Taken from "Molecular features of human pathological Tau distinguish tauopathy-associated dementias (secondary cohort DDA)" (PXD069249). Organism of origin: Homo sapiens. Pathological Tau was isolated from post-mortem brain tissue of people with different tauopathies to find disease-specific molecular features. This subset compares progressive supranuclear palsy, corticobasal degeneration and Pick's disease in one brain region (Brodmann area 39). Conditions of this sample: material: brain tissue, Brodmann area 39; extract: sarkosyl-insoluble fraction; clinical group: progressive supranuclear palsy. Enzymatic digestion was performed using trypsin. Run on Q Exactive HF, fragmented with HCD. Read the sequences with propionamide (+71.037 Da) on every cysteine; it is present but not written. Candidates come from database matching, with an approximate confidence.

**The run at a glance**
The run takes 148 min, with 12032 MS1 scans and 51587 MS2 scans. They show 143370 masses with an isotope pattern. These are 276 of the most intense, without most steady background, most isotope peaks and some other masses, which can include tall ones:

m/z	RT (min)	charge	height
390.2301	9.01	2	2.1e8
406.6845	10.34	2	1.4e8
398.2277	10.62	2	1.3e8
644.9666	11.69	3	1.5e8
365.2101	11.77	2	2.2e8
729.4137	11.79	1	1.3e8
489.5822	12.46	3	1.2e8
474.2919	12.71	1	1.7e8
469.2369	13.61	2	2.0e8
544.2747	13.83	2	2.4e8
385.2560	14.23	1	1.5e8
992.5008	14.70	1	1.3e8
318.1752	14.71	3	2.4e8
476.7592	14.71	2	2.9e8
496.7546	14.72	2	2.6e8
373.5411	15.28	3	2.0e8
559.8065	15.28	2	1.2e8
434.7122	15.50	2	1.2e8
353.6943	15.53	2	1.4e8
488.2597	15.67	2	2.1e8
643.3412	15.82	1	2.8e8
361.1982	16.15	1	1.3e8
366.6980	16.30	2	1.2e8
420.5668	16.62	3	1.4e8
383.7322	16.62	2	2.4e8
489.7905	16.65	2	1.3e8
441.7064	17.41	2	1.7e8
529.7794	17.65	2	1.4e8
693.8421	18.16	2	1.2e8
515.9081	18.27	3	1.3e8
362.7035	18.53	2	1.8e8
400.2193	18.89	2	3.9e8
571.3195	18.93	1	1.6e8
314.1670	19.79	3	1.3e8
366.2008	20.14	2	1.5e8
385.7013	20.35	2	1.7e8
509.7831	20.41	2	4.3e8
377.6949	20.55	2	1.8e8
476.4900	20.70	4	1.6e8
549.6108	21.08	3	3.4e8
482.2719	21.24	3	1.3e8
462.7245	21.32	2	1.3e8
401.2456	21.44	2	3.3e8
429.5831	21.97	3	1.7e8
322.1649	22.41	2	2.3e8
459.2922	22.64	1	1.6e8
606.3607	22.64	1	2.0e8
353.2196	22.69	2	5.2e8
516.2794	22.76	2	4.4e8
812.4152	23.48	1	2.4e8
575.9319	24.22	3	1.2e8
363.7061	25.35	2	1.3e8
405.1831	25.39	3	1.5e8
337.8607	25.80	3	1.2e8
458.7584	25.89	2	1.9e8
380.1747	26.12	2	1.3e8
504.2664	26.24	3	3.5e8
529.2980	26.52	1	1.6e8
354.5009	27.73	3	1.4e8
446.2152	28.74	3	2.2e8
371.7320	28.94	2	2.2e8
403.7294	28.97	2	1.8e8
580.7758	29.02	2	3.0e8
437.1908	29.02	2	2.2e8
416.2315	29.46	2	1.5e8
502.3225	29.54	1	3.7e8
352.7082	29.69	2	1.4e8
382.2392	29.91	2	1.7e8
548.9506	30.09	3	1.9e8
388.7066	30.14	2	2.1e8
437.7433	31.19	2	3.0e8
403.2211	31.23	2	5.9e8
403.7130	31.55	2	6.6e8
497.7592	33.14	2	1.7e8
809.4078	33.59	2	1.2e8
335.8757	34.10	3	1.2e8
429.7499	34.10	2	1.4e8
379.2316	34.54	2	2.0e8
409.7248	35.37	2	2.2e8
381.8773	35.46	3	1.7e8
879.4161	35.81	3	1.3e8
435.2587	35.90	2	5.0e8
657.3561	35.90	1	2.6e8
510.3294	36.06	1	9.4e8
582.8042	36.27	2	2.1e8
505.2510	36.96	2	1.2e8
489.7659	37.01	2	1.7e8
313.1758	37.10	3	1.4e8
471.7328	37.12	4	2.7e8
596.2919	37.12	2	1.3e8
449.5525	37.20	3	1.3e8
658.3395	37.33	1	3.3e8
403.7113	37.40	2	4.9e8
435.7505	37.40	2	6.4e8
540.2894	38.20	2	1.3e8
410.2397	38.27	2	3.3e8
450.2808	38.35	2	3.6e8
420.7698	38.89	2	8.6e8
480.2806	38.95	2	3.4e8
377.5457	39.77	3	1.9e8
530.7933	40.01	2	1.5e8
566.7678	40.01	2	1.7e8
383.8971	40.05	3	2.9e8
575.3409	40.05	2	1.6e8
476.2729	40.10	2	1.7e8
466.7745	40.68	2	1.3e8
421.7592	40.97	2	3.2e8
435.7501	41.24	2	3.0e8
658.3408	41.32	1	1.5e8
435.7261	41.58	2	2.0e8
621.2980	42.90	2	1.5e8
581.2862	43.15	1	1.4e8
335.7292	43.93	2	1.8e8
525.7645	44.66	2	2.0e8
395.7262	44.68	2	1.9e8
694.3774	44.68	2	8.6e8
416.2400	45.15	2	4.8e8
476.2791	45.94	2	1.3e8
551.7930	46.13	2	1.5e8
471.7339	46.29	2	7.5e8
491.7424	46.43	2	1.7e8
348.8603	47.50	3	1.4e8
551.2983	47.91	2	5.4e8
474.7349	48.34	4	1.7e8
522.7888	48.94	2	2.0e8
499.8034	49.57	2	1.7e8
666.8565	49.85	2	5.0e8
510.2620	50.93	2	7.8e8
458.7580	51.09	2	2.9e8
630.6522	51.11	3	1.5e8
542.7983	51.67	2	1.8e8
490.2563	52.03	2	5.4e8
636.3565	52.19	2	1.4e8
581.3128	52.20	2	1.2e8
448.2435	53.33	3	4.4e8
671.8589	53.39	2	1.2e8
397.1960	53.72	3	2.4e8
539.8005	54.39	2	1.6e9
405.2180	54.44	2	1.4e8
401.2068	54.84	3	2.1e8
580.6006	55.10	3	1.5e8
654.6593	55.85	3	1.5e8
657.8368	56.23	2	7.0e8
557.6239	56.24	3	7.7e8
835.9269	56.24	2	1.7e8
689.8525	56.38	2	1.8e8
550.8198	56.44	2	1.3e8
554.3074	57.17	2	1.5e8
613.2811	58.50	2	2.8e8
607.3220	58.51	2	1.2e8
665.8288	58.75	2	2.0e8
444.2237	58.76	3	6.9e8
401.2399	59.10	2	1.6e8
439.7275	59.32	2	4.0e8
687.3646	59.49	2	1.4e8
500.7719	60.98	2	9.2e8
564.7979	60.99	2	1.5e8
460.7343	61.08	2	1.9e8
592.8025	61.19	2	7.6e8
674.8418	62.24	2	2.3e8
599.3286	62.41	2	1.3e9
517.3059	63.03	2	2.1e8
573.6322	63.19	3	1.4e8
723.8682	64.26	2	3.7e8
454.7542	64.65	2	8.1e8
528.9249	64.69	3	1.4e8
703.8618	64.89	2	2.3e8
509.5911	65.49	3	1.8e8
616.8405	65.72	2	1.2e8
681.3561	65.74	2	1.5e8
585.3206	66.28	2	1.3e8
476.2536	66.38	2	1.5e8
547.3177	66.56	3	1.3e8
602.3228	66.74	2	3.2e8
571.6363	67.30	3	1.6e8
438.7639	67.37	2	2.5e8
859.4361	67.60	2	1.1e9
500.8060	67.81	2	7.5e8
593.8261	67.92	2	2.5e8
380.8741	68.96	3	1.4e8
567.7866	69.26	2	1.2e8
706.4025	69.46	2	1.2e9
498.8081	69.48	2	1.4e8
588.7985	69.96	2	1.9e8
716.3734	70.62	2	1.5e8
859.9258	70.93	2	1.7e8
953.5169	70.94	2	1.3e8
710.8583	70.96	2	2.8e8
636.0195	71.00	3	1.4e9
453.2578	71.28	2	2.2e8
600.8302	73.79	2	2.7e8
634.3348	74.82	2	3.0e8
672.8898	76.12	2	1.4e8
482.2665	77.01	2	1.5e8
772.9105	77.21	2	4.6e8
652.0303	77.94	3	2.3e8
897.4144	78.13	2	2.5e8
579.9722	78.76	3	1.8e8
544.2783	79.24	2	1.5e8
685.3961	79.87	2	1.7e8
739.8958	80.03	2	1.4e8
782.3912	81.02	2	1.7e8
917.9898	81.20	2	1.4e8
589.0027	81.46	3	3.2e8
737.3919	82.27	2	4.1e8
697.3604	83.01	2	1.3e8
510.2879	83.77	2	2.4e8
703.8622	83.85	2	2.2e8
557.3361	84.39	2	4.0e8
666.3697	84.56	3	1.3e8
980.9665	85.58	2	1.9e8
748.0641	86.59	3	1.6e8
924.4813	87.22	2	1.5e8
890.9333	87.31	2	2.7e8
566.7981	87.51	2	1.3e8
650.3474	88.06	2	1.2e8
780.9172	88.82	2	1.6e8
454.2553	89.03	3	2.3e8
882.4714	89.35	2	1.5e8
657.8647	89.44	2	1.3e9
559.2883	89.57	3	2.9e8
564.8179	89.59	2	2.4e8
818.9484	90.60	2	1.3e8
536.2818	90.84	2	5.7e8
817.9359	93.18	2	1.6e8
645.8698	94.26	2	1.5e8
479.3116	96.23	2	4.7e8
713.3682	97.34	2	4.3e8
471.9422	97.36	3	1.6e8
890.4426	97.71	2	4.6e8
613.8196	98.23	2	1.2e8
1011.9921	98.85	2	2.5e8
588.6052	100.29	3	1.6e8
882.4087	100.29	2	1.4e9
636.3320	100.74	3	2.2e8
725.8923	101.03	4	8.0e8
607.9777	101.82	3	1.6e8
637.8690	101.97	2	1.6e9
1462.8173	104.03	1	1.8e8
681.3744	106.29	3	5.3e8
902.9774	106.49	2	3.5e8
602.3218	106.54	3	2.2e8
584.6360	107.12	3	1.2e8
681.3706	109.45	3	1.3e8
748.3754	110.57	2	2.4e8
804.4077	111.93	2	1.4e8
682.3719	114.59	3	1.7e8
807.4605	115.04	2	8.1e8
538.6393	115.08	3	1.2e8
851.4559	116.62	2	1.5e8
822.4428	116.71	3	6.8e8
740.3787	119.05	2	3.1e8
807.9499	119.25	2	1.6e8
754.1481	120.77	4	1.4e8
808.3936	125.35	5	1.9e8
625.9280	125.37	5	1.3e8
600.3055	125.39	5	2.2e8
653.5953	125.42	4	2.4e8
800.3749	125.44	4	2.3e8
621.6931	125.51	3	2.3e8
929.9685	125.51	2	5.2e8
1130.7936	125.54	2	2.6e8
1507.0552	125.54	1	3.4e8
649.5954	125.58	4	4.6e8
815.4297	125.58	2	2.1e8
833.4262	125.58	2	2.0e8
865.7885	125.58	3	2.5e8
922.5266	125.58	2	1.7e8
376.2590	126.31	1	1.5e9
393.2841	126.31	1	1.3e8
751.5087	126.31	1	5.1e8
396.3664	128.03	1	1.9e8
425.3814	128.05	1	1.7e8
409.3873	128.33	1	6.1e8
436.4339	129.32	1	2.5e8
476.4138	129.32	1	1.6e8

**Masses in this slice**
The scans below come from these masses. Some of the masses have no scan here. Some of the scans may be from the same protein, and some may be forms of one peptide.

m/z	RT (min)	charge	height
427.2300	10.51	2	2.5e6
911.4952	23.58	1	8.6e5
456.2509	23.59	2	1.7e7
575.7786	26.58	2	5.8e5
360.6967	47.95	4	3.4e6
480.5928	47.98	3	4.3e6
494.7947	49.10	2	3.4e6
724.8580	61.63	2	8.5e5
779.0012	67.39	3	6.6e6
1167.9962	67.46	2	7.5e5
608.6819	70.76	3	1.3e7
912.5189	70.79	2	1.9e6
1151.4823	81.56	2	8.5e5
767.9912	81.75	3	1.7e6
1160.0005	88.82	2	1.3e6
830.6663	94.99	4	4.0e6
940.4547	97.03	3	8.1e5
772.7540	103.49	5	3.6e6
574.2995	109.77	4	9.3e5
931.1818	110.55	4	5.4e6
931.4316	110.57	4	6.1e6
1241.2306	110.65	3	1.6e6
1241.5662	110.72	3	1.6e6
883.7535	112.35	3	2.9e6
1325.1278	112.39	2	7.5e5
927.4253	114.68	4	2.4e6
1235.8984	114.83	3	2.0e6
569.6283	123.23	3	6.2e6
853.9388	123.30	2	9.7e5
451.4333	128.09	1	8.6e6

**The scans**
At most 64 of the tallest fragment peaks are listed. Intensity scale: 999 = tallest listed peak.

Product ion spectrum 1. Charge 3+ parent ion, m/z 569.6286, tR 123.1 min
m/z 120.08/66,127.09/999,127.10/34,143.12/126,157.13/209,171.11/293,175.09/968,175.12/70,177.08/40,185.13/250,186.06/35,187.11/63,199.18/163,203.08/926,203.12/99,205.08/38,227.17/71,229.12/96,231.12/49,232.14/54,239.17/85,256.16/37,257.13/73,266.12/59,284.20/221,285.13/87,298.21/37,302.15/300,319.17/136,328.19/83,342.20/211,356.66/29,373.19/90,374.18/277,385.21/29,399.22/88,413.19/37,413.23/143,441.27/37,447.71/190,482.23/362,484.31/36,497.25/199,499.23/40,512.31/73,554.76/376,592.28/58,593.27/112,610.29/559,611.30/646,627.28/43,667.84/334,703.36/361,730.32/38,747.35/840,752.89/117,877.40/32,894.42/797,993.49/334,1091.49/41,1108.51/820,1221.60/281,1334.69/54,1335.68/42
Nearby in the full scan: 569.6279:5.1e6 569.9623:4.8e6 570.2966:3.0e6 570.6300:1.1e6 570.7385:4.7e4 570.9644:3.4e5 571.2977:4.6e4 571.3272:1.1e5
Annotated peaks:
y1 +R	175.12
y2 +G	232.14
y3 +S	319.17
y4 +Y	482.23
y5 +Q	610.29
y6 +H	747.35
y6 2+	374.18
y7 +F	894.42
y7 2+	447.71
y8 +V	993.49
y8 2+	497.25
y9 +D	1108.51
y9 2+	554.76
y10 +I	1221.60
y10 2+	611.30
y11 +L	1334.69
y11 2+	667.84
y12 2+ +A	703.36
y13 2+ +V	752.89
b2 +AM	203.08
b3 +V	302.15
b4 +A	373.19
y5-H2O	592.28
y5-NH3	593.27
y7-NH3	877.40
y9-NH3	1091.49
a2	175.09
int(VA-CO)	143.12
int(AL-CO)	157.13
int(VA)	171.11
int(AL)	185.13
int(LI-CO)	199.18
int(MV-CO)	203.12
int(LI)	227.17
int(ID)	229.12
int(MV)	231.12
int(HQ)	266.12
int(VAL)	284.20
int(FH)	285.13
int(ALI)	298.21
int(IDV)	328.19
int(LID)	342.20
int(FHQ)	413.19
int(ALID)	413.23
int(LIDV)	441.27
int(DVFH)	499.23
imm(F)	120.08
Call: AMVALIDVFHQYSGR 0.99
Source protein: Protein S100-B (S100B, P04271)

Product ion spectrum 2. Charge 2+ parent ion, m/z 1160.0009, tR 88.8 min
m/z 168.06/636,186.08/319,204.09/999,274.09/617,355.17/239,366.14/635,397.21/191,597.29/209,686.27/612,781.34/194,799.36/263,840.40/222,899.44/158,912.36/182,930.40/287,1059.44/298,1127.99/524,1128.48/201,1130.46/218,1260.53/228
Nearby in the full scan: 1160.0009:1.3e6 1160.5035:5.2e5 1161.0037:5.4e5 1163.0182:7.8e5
Annotated peaks:
y3 +SYK	397.21
y5 +EA	597.29
b7	686.27
b8 +L	799.36
b9 +M	930.40
b10 +E	1059.44
Call: ASSHSTDLMEAM(+15.99)AMGSVEASYK 0.45; alternatively ASSHSTDLMEAMAM(+15.99)GSVEASYK 0.40
Source protein: Isoform M1 of Pyruvate kinase PKM (PKM, P14618-2)

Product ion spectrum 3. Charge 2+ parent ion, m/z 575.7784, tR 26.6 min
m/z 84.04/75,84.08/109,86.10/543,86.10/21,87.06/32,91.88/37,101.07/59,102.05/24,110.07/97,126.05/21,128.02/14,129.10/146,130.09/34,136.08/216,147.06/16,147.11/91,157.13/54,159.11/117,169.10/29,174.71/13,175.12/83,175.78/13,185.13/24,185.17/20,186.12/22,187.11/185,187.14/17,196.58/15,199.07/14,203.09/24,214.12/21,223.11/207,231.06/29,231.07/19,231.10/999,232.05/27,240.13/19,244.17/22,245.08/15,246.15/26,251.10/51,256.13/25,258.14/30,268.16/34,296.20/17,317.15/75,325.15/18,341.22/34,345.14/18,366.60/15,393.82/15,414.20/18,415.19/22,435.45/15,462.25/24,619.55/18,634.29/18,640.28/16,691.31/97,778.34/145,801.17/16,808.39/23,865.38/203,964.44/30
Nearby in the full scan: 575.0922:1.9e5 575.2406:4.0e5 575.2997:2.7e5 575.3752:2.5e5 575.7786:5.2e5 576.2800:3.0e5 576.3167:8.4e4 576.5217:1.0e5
Annotated peaks:
y1 +R	175.12
y3 +CI	462.25
y5 +GD	634.29
y6 +G	691.31
y7 +S	778.34
y8 +S	865.38
y9 +V	964.44
b2 +VS	187.11
b2-H2O	169.10
b3-H2O	268.16
a2	159.11
imm(L/I)	86.10
Call: VSVSSGGDCIR 0.99
Source protein: Laminin subunit alpha-2 (LAMA2, P24043)

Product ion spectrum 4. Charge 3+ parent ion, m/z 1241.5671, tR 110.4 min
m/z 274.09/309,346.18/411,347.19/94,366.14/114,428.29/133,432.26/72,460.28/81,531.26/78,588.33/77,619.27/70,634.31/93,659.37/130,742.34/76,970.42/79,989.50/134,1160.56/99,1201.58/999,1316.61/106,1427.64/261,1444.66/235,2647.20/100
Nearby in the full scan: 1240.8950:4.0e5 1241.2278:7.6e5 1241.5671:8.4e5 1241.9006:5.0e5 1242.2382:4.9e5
Annotated peaks:
y3 +AEK	347.19
y4 +I	460.28
y5 +Q	588.33
y6 +A	659.37
y9 +GSW	989.50
y11 +PD	1201.58
y12 +D	1316.61
y13 +Q	1444.66
b3 +M(+15.99)VV	346.18
b6 +GGA	531.26
y13-NH3	1427.64
Call: M(+15.99)VVGGAQAGDAGTYHCTAAEWIQDPDGSWAQIAEK selected as M+2 0.90
Source protein: Immunoglobulin superfamily member 8 (IGSF8, Q969P0)

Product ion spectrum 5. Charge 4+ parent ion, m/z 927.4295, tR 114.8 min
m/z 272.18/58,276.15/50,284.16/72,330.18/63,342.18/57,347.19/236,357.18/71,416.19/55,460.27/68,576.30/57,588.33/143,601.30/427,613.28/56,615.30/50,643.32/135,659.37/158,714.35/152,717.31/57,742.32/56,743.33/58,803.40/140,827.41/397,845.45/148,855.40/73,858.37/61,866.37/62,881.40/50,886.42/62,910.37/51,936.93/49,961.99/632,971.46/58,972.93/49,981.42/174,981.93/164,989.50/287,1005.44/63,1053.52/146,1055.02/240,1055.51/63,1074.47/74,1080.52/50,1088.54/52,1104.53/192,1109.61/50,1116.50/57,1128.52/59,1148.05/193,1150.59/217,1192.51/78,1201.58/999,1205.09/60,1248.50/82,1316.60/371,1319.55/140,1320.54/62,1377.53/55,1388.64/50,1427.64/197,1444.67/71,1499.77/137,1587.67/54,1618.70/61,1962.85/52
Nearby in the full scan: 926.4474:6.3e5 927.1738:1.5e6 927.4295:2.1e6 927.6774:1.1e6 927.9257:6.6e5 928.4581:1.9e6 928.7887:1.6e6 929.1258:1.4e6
Annotated peaks:
y2 +EK	276.15
y3 +A	347.19
y4 +I	460.27
y5 +Q	588.33
y6 +A	659.37
y7 +W	845.45
y9 +GS	989.50
y10 +D	1104.53
y11 +P	1201.58
y11 2+	601.30
y12 +D	1316.60
y13 +Q	1444.67
y16 2+ +EWI	936.93
b3 +MVV	330.18
b7	643.32
b8 +A	714.35
b10 +GD	886.42
b20 2+	981.42
b21 2+ +W	1074.47
y13-NH3	1427.64
int(IQD)	357.18
Call: MVVGGAQAGDAGTYHCTAAEWIQDPDGSWAQIAEK selected as M+2 0.99
Source protein: Immunoglobulin superfamily member 8 (IGSF8, Q969P0)

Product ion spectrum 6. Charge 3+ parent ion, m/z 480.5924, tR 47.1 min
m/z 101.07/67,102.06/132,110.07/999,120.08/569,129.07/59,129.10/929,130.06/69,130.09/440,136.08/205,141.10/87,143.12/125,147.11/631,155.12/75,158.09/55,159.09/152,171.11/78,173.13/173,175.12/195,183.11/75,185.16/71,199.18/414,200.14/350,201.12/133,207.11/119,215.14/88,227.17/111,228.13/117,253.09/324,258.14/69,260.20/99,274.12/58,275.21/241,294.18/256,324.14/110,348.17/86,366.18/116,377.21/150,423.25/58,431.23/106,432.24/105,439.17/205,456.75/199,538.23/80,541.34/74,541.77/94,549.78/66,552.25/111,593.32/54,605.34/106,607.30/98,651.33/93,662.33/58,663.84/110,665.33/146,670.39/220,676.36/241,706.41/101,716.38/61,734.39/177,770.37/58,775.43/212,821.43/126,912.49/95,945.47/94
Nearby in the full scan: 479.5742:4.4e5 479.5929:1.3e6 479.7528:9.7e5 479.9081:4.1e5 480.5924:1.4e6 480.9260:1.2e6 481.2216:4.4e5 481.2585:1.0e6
Annotated peaks:
y1 +K	147.11
y2 +K	275.21
y6	676.36
y7 +V	775.43
y8 +H	912.49
y8 2+	456.75
y9 2+ +W	549.78
y10 2+ +D	607.30
y11 2+ +L	663.84
b2 +IL	227.17
y1-H2O	129.10
y1-NH3	130.09
a2	199.18
int(DWH)	439.17
imm(H)	110.07
imm(W)	159.09
Call: ILDWHVANTDKK 0.99
Source protein: Transaldolase (TALDO1, P37837)

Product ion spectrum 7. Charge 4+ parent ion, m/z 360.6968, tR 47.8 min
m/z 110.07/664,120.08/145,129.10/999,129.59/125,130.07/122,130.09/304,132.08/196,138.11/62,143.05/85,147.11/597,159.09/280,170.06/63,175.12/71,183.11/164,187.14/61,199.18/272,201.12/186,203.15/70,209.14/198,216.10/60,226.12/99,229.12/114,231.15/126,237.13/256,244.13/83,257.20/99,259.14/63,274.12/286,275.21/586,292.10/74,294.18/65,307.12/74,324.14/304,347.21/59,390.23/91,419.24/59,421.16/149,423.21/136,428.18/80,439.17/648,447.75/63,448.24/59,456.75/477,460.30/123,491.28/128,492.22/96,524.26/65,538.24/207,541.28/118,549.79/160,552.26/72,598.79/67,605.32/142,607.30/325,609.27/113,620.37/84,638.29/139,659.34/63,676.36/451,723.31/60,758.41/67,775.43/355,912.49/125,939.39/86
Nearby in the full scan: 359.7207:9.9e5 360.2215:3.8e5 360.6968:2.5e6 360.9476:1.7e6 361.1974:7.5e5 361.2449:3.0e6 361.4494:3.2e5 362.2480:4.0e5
The same neutral mass as scan 6, in a different charge state. Shared peaks include scan 6's y1, y2, y6, y7, y8, y8 2+, y9 2+ and y10 2+.
Annotated peaks:
y1 +K	147.11
y2 +K	275.21
y2 2+	138.11
y3 +D	390.23
y4 +T	491.28
y5 +N	605.32
y6 +A	676.36
y7 +V	775.43
y7 3+	259.14
y8 +H	912.49
y8 2+	456.75
y9 2+ +W	549.79
y10 2+ +D	607.30
y1-H2O	129.10
y1-NH3	130.09
y2-H2O	257.20
y2-NH3 2+	129.59
y6-NH3	659.34
y7-NH3	758.41
y8-H2O 2+	447.75
y8-NH3 2+	448.24
y9-NH3 2+	541.28
y10-NH3 2+	598.79
a2	199.18
int(LD-CO)	201.12
int(HV-CO)	209.14
int(NT)	216.10
int(LD)	229.12
int(HV)	237.13
int(DK)	244.13
int(WH)	324.14
int(WHV)	423.21
int(DWH)	439.17
int(DWHV)	538.24
int(LDWH)	552.26
imm(H)	110.07
imm(W)	159.09
Call: ILDWHVANTDKK 0.99
Source protein: Transaldolase (TALDO1, P37837)

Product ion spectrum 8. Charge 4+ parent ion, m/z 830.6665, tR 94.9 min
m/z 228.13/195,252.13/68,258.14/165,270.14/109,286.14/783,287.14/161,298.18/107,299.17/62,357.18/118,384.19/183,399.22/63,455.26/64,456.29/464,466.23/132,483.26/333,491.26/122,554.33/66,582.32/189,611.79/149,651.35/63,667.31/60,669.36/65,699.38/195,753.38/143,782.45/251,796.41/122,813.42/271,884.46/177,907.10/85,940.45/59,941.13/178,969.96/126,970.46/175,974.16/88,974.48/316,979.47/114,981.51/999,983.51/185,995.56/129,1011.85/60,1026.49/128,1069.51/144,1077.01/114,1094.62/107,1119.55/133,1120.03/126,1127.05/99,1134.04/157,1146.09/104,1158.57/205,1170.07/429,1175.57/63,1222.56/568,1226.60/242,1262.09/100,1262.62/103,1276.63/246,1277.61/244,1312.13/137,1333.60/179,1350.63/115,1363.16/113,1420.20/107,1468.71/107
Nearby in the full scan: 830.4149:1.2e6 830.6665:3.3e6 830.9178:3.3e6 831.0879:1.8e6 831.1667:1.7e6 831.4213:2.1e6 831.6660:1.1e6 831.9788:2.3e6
Annotated peaks: none
Call: unassigned

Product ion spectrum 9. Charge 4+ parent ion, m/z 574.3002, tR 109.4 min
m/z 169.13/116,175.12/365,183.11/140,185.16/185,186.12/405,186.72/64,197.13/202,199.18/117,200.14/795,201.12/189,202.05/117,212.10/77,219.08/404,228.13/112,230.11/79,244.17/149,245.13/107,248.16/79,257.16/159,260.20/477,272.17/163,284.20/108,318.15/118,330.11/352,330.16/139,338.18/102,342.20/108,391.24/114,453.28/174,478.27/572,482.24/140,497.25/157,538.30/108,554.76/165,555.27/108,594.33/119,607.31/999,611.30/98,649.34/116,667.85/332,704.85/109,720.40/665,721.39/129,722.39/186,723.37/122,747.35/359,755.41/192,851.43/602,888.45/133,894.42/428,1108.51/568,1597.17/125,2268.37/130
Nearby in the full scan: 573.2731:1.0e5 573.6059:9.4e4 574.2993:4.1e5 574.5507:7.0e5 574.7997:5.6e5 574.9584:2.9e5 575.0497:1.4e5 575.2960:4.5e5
Annotated peaks:
y1 +R	175.12
y4 +YSG	482.24
y6 +HQ	747.35
y7 +F	894.42
y8 2+ +V	497.25
y9 +D	1108.51
y9 2+	554.76
y10 2+ +I	611.30
y11 2+ +L	667.85
b3 +SEL	330.16
b8	888.45
int(VAL)	284.20
int(LID)	342.20
Call: SELEKAMVALIDVFHQYSGR selected as M+1 0.98
Source protein: Protein S100-B (S100B, P04271)

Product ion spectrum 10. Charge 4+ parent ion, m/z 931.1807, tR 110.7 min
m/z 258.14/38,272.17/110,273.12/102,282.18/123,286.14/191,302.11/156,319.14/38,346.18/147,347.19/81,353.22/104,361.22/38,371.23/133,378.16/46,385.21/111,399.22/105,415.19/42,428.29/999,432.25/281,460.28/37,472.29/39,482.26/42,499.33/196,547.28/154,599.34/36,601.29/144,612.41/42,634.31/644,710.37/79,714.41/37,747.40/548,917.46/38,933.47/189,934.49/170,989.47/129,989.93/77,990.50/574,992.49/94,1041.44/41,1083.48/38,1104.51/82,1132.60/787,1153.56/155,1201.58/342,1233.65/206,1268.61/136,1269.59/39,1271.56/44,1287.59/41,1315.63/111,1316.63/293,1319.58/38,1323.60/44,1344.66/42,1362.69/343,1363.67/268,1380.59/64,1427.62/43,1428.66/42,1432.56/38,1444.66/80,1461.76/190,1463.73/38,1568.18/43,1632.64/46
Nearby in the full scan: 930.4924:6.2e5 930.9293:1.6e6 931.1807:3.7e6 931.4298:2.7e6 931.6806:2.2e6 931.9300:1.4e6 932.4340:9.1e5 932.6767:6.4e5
Annotated peaks:
y3 +AEK	347.19
y4 +I	460.28
y10	1104.51
y11 +P	1201.58
y11 2+	601.29
y12 +D	1316.63
y13 +Q	1444.66
b3 +M(+15.99)VV	346.18
y2-H2O	258.14
y13-NH3	1427.62
b3-CH4SO	282.18
Call: M(+15.99)VVGGAQAGDAGTYHCTAAEWIQDPDGSWAQIAEK selected as M+1 0.55; alternatively anything else 0.45
Source protein: Immunoglobulin superfamily member 8 (IGSF8, Q969P0), if the peptide is right

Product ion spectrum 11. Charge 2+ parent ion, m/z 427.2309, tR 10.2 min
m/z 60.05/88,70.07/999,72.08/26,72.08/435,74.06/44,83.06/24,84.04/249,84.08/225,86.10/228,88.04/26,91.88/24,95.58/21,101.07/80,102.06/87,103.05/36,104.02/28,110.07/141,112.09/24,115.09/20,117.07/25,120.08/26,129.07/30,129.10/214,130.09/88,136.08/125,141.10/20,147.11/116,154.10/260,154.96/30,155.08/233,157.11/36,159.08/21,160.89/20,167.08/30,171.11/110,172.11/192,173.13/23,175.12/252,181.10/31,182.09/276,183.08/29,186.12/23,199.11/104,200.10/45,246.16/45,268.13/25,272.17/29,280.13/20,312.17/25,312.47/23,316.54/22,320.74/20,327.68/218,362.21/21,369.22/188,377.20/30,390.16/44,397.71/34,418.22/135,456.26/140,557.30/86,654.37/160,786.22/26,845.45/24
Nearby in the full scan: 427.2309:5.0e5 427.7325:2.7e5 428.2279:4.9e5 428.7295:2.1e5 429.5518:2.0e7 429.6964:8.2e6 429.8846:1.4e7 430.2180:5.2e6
Annotated peaks:
y1 +R	175.12
y2 +P	272.17
y3 +P	369.22
y4 +S	456.26
y5 +T	557.30
y6 2+ +P	327.68
b2 +QA	200.10
y1-H2O	157.11
b2-H2O	182.09
b2-NH3	183.08
b3-NH3	280.13
a1	101.07
a2	172.11
parent-H2O 2+	418.22
int(PT-CO)	171.11
int(PT-H2O)	181.10
int(PT)	199.11
imm(S)	60.05
imm(P)	70.07
imm(T)	74.06
imm(Q-NH3)	84.04
imm(R-NH3)	112.09
Call: QAPTSPPR 0.99
Source protein: Immunoglobulin superfamily member 8 (IGSF8, Q969P0)

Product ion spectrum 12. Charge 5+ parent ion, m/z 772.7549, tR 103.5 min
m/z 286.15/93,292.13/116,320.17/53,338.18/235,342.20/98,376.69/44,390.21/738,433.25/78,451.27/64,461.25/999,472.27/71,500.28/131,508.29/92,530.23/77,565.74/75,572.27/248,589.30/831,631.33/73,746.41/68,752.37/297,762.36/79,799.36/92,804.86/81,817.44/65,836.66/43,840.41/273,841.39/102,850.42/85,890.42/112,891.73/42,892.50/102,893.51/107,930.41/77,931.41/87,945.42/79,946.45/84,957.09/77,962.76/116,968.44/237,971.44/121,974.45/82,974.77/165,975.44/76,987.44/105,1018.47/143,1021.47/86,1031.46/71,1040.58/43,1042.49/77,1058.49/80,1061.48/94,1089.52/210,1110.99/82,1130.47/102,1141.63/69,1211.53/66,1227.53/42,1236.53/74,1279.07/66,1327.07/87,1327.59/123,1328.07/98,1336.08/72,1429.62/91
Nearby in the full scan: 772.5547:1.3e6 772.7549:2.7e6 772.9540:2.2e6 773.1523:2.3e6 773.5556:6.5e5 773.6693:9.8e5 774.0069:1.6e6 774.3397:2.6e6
Annotated peaks:
y4	390.21
y5 +A	461.25
y6 +Q	589.30
y7 +Y	752.37
y7 2+	376.69
b3 +LHS	338.18
b4 +L	451.27
b5 +G	508.29
b14 2+	804.86
b25 3+	945.42
y6-NH3	572.27
y6-H2O 2+	286.15
b3-H2O	320.17
b4-H2O	433.25
b24-NH3 2+	1327.59
int(YQ)	292.13
Call: LHSLGPEDEGVYHCAPSAWVQHADYSWYQAGSAR selected as M+1 0.85; alternatively anything else 0.15
Source protein: Immunoglobulin superfamily member 8 (IGSF8, Q969P0)

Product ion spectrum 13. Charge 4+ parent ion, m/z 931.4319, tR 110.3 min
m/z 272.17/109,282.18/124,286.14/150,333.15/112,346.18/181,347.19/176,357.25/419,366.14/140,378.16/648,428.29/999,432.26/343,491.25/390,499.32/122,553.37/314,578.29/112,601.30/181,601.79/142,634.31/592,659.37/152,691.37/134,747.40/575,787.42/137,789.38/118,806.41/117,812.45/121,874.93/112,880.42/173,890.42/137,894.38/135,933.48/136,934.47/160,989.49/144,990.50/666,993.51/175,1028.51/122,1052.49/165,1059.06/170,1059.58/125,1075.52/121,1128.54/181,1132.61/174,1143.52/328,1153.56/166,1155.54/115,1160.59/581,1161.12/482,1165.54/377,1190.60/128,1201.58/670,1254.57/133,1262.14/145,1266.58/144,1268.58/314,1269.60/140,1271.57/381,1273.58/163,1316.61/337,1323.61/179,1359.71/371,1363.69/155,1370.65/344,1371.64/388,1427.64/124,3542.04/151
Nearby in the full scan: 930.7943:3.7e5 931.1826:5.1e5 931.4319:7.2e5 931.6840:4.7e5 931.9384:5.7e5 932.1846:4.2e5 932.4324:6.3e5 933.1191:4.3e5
Annotated peaks:
y3 +AEK	347.19
y6 +AQI	659.37
y9 +GSW	989.49
y11 +PD	1201.58
y11 2+	601.30
y12 +D	1316.61
b3 +M(+15.99)VV	346.18
y13-NH3	1427.64
b3-CH4SO	282.18
y9 isotope	990.50
Call: M(+15.99)VVGGAQAGDAGTYHCTAAEWIQDPDGSWAQIAEK selected as M+2 0.40; alternatively MVVGGAQAGDAGTYHCTAAEW(+15.99)IQDPDGSWAQIAEK selected as M+2 0.20; alternatively anything else 0.40
Source protein: Immunoglobulin superfamily member 8 (IGSF8, Q969P0), if the peptide is right

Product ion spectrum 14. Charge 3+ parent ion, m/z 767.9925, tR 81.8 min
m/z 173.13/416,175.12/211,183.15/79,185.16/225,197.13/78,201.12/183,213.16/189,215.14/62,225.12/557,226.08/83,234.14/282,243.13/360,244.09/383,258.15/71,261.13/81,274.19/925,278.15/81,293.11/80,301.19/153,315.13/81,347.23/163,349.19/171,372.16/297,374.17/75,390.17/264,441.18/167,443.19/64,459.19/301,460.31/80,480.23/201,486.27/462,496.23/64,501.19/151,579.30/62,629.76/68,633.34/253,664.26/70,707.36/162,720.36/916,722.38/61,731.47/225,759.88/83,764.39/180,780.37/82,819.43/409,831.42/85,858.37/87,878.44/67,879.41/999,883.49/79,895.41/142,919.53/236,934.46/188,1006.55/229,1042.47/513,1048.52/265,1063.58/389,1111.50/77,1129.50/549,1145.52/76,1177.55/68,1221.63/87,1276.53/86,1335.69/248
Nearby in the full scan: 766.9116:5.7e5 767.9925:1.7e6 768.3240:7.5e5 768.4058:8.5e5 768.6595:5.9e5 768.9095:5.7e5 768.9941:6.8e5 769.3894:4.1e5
Annotated peaks:
y1 +R	175.12
y2 +V	274.19
y4 +PD	486.27
y5 +F	633.34
y6 +S	720.36
y7 +V	819.43
y8 +D	934.46
y9 +N	1048.52
y10 +E	1177.55
b2 +DQ	244.09
b3 +A	315.13
b4 +G	372.16
b5 +E	501.19
b6 +Y	664.26
b2-H2O	226.08
Call: DQAGEYECSAENDVSFPDVR 0.99
Source protein: Neuronal growth regulator 1 (NEGR1, Q7Z3B1)

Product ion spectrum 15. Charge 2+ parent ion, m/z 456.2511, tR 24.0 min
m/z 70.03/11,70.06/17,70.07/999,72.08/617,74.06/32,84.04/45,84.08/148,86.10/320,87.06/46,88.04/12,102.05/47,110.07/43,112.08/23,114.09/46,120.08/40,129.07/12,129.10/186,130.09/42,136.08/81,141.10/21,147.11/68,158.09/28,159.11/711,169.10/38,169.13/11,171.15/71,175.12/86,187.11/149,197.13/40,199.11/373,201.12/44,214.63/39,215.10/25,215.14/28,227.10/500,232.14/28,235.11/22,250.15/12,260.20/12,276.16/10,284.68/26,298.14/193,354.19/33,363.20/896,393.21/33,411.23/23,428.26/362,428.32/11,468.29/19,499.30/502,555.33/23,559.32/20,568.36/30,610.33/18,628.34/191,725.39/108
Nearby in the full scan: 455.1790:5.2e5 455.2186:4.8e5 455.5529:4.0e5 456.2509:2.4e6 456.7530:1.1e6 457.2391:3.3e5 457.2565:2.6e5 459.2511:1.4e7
Annotated peaks:
y1 +R	175.12
y2 +G	232.14
y4 +PV	428.26
y4 2+	214.63
y5 +A	499.30
y5 2+	250.15
y6 +E	628.34
y7 +P	725.39
y7 2+	363.20
b2 +SV	187.11
y1-NH3	158.09
y4-NH3	411.23
y6-H2O	610.33
y7-H2O 2+	354.19
b2-H2O	169.10
a2	159.11
int(VP-CO)	169.13
int(VP)	197.13
int(PE-CO)	199.11
int(PE)	227.10
int(PEA)	298.14
imm(P)	70.07
imm(V)	72.08
imm(E-H2O)	84.04
imm(E)	102.05
Call: SVPEAPVGR 0.99
Source protein: Immunoglobulin superfamily member 8 (IGSF8, Q969P0)

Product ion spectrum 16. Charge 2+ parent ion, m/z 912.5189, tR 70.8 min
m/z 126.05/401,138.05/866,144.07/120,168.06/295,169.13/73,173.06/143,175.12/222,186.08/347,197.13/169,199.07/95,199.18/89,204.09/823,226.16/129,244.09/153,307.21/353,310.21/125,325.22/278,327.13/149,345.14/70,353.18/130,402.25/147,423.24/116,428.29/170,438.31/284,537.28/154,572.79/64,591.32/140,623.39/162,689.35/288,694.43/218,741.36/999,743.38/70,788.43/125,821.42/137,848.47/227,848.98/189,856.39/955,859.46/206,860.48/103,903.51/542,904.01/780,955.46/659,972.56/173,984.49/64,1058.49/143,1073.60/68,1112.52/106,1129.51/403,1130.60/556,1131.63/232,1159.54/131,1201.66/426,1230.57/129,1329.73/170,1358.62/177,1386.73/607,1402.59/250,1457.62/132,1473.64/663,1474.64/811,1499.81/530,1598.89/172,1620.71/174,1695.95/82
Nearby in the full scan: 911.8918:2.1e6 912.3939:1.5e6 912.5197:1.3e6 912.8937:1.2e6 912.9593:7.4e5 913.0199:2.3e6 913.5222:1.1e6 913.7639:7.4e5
Annotated peaks:
y1 +R	175.12
y4 +GGL	402.25
y7 +GTE	689.35
y8 +V	788.43
y9 +A	859.46
y10 +L	972.56
y11 +T	1073.60
y12 +G	1130.60
y13 +A	1201.66
y14 +Q	1329.73
y15 +G	1386.73
y16 +L	1499.81
y17 +V	1598.89
y18 +P	1695.95
y18 2+	848.47
b2 +KP	226.16
b3 +V	325.22
b4 +L	438.31
b6 +GQ	623.39
b7 +A	694.43
b3-H2O	307.21
parent-H2O 2+	903.51
parent-NH3 2+	904.01
int(EGG)	244.09
int(PVL)	310.21
int(GTEG)	345.14
Call: KPVLGQAGTLAVGTEGGLR 0.99
Source protein: Alpha-mannosidase 2C1 (MAN2C1, Q9NTJ4)

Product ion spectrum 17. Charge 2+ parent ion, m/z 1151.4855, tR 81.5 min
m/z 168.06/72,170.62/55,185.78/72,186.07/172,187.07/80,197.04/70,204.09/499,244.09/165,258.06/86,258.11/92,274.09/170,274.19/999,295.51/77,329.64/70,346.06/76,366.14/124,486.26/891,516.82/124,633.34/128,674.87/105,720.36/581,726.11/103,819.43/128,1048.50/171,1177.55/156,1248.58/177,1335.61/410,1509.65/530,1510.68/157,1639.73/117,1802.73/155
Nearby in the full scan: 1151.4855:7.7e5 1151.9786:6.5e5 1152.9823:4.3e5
Same neutral mass as scan 14, at another charge and at about the same time. The peaks in common include scan 14's b2, y2, y4, y5, y6, y7, y9 and y10.
Annotated peaks:
y2 +VR	274.19
y4 +PD	486.26
y5 +F	633.34
y6 +S	720.36
y7 +V	819.43
y9 +ND	1048.50
y10 +E	1177.55
y11 +A	1248.58
y12 +S	1335.61
y13 +C	1509.65
b2 +DQ	244.09
int(GE)	187.07
int(AGE)	258.11
Call: DQAGEYECSAENDVSFPDVR 0.99
Source protein: Neuronal growth regulator 1 (NEGR1, Q7Z3B1)

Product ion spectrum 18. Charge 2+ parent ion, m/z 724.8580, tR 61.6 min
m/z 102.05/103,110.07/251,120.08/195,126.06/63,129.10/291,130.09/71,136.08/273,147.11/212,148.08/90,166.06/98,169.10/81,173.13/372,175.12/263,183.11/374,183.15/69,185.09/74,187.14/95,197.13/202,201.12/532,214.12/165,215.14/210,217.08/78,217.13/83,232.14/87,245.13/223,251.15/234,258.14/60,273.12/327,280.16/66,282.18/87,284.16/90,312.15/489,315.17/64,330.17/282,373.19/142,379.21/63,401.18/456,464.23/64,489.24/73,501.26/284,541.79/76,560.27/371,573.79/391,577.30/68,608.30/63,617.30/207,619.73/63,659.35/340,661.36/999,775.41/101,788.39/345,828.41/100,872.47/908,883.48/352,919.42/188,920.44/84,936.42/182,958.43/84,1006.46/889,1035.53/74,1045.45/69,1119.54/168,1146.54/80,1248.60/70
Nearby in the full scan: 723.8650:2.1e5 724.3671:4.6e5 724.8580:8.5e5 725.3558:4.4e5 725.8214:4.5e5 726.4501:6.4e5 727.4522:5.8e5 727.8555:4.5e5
Annotated peaks:
y1 +R	175.12
y2 +G	232.14
y4 +EQ	489.24
y5 +A	560.27
y6 +V	659.35
y7 +E	788.39
y8 +M	919.42
y9 +S	1006.46
y10 +I	1119.54
y11 +E	1248.60
b2 +IS	201.12
b3 +E	330.17
b2-H2O	183.11
b3-H2O	312.15
a2	173.13
imm(E)	102.05
Call: ISEISMEVAEQGR 0.99
Source protein: Laminin subunit alpha-2 (LAMA2, P24043)

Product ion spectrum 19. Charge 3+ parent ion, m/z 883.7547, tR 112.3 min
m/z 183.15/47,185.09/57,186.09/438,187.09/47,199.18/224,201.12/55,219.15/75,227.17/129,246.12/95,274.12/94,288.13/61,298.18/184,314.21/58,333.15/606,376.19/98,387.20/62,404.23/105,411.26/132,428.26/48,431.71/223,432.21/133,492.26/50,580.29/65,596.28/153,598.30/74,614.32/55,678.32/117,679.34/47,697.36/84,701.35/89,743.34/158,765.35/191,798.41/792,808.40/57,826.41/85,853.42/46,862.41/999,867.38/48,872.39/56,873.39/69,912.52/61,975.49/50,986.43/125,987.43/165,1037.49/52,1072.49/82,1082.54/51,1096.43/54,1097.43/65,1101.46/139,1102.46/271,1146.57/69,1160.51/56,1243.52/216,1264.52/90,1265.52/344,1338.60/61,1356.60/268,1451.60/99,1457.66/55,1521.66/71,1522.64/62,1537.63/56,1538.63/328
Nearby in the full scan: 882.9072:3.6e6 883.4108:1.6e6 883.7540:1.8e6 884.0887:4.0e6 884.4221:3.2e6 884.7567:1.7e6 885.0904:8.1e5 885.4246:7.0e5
Annotated peaks:
y4	492.26
y6 +GE	678.32
y7 +S	765.35
y8 +P	862.41
y8 2+	431.71
y9 +L	975.49
y14	1521.66
b2 +GQ	186.09
b3 +F	333.15
y4-CH4SO	428.26
y6-CH4SO	614.32
y7-CH4SO	701.35
y8-CH4SO	798.41
y14-CH4SO	1457.66
b9-NH3	826.41
int(LPS)	298.18
int(TWV)	387.20
int(PVGGTW)	598.30
b2 isotope	187.09
Call: GQFVPVGGTWVEMDGNLPSGEAM(+15.99)VR 0.90
Source protein: Alpha-mannosidase 2C1 (MAN2C1, Q9NTJ4)
Probably mixed in: LISWYDNEFGYSNR, 2+, precursor 882.41. Ions: b2 227.17, b3 314.21, y3 376.19, y5 596.28, y6 743.34, y7 872.39, y8 986.43, y9 1101.46, y10 1264.52, y12 1537.63

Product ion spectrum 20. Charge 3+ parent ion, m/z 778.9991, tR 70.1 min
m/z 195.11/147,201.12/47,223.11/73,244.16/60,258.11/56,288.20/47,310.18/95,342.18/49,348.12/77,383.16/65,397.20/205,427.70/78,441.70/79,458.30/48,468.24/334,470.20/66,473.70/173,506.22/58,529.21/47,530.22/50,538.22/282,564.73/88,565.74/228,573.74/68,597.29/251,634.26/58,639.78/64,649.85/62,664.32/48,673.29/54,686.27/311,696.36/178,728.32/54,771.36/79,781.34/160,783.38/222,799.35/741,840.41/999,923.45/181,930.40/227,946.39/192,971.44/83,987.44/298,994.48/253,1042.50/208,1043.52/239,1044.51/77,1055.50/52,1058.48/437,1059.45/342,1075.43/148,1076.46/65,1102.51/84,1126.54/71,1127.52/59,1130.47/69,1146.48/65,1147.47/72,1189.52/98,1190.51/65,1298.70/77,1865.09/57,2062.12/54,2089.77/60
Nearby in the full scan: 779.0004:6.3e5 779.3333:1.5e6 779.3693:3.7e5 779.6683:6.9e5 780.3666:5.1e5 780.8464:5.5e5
Annotated peaks:
y2 +YK	310.18
y3 +S	397.20
y4 +A	468.24
y5 +E	597.29
y6 +V	696.36
y7 +S	783.38
y8 +G	840.41
y9 +M(+15.99)	987.44
y10 +A	1058.48
y11 +M	1189.52
b4	383.16
b5 +S	470.20
b7 +TD	686.27
b8 +L	799.35
b9 +M(+15.99)	946.39
b9 2+	473.70
b10 +E	1075.43
b10 2+	538.22
b11 +A	1146.48
b11 2+	573.74
y9-CH4SO	923.45
y10-CH4SO	994.48
b8-H2O	781.34
b10-H2O 2+	529.21
b11-H2O 2+	564.73
a8	771.36
int(M(+15.99)EA)	348.12
b11 isotope	1147.47
Call: ASSHSTDLM(+15.99)EAMAM(+15.99)GSVEASYK 0.98
Source protein: Isoform M1 of Pyruvate kinase PKM (PKM, P14618-2)

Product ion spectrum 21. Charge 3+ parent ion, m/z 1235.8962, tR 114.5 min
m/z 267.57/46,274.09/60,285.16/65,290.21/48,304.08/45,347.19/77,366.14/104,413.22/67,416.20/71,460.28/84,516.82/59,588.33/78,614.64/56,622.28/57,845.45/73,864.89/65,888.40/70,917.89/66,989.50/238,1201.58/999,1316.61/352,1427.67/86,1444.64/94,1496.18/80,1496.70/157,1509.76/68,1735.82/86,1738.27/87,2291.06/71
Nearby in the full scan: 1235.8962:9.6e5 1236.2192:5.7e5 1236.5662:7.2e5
Annotated peaks:
y3 +AEK	347.19
y4 +I	460.28
y5 +Q	588.33
y7 +WA	845.45
y9 +GS	989.50
y11 +PD	1201.58
y12 +D	1316.61
y27 2+	1496.18
int(VGGA)	285.16
Call: MVVGGAQAGDAGTYHCTAAEWIQDPDGSWAQIAEK selected as M+1 0.85; alternatively anything else 0.15
Source protein: Immunoglobulin superfamily member 8 (IGSF8, Q969P0)

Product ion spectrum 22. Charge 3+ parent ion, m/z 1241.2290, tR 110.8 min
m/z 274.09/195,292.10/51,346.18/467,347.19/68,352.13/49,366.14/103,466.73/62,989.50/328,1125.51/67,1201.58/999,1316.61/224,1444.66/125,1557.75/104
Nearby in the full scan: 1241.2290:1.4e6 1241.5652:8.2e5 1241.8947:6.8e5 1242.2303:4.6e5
Annotated peaks:
y3 +AEK	347.19
y9	989.50
y11 +PD	1201.58
y12 +D	1316.61
y13 +Q	1444.66
y14 +I	1557.75
b3 +M(+15.99)VV	346.18
Call: M(+15.99)VVGGAQAGDAGTYHCTAAEWIQDPDGSWAQIAEK selected as M+1 0.55; alternatively anything else 0.45
Source protein: Immunoglobulin superfamily member 8 (IGSF8, Q969P0), if the peptide is right

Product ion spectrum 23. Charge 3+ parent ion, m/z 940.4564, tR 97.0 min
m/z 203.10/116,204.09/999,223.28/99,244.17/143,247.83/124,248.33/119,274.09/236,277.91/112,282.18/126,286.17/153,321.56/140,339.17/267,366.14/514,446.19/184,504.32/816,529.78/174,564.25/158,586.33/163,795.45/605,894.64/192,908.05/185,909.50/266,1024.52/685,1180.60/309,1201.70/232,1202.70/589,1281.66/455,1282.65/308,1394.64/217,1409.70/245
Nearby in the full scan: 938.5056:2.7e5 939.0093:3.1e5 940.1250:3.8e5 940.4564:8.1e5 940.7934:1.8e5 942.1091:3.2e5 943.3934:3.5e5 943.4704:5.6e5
Annotated peaks: none
Call: unassigned

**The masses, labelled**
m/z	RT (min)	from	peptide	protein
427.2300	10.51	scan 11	QAPTSPPR	IGSF8
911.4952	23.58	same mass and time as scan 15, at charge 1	SVPEAPVGR	IGSF8
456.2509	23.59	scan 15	SVPEAPVGR	IGSF8
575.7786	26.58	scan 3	VSVSSGGDCIR	LAMA2
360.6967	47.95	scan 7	ILDWHVANTDKK	TALDO1
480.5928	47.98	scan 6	ILDWHVANTDKK	TALDO1
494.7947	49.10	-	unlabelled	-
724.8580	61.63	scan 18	ISEISMEVAEQGR	LAMA2
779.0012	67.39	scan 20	ASSHSTDLM(+15.99)EAMAM(+15.99)GSVEASYK	PKM
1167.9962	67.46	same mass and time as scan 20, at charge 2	ASSHSTDLM(+15.99)EAMAM(+15.99)GSVEASYK	PKM
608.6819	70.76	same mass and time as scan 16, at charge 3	KPVLGQAGTLAVGTEGGLR	MAN2C1
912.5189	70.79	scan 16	KPVLGQAGTLAVGTEGGLR	MAN2C1
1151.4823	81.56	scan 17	DQAGEYECSAENDVSFPDVR	NEGR1
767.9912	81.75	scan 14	DQAGEYECSAENDVSFPDVR	NEGR1
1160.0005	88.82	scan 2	ASSHSTDLMEAM(+15.99)AMGSVEASYK (site uncertain)	PKM
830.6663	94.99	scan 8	unlabelled	-
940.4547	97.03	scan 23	unlabelled	-
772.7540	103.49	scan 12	LHSLGPEDEGVYHCAPSAWVQHADYSWYQAGSAR selected as M+1	IGSF8
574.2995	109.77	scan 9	SELEKAMVALIDVFHQYSGR selected as M+1	S100B
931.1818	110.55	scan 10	M(+15.99)VVGGAQAGDAGTYHCTAAEWIQDPDGSWAQIAEK selected as M+1 (uncertain)	IGSF8, if the peptide is right
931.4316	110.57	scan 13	M(+15.99)VVGGAQAGDAGTYHCTAAEWIQDPDGSWAQIAEK selected as M+2 (only a guess)	IGSF8, if the peptide is right
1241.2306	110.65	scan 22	M(+15.99)VVGGAQAGDAGTYHCTAAEWIQDPDGSWAQIAEK selected as M+1 (uncertain)	IGSF8, if the peptide is right
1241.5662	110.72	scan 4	M(+15.99)VVGGAQAGDAGTYHCTAAEWIQDPDGSWAQIAEK selected as M+2	IGSF8
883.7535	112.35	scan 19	GQFVPVGGTWVEMDGNLPSGEAM(+15.99)VR	MAN2C1
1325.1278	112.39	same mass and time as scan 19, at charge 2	GQFVPVGGTWVEMDGNLPSGEAM(+15.99)VR	MAN2C1
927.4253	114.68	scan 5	MVVGGAQAGDAGTYHCTAAEWIQDPDGSWAQIAEK selected as M+2	IGSF8
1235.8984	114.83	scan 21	MVVGGAQAGDAGTYHCTAAEWIQDPDGSWAQIAEK selected as M+1	IGSF8
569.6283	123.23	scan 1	AMVALIDVFHQYSGR	S100B
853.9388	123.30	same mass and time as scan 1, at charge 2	AMVALIDVFHQYSGR	S100B
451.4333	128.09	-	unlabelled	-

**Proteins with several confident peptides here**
- Scans 1 and 9: 2 peptides of Protein S100-B (S100B, P04271). These scans cover residues 2-21 of its 92 residues.
- Scans 3 and 18: 2 peptides of Laminin subunit alpha-2 (LAMA2, P24043). These scans cover residues 1354-1366 and 2146-2156 of its 3122 residues.
- Scans 4, 5, 11, 12, 15 and 21: 4 peptides of Immunoglobulin superfamily member 8 (IGSF8, Q969P0). These scans cover residues 166-173, 205-213, 255-289 and 531-564 of its 613 residues. Scans 10, 13 and 22 may belong here too.
- Scans 16 and 19: 2 peptides of Alpha-mannosidase 2C1 (MAN2C1, Q9NTJ4). These scans cover residues 324-348 and 750-768 of its 1040 residues.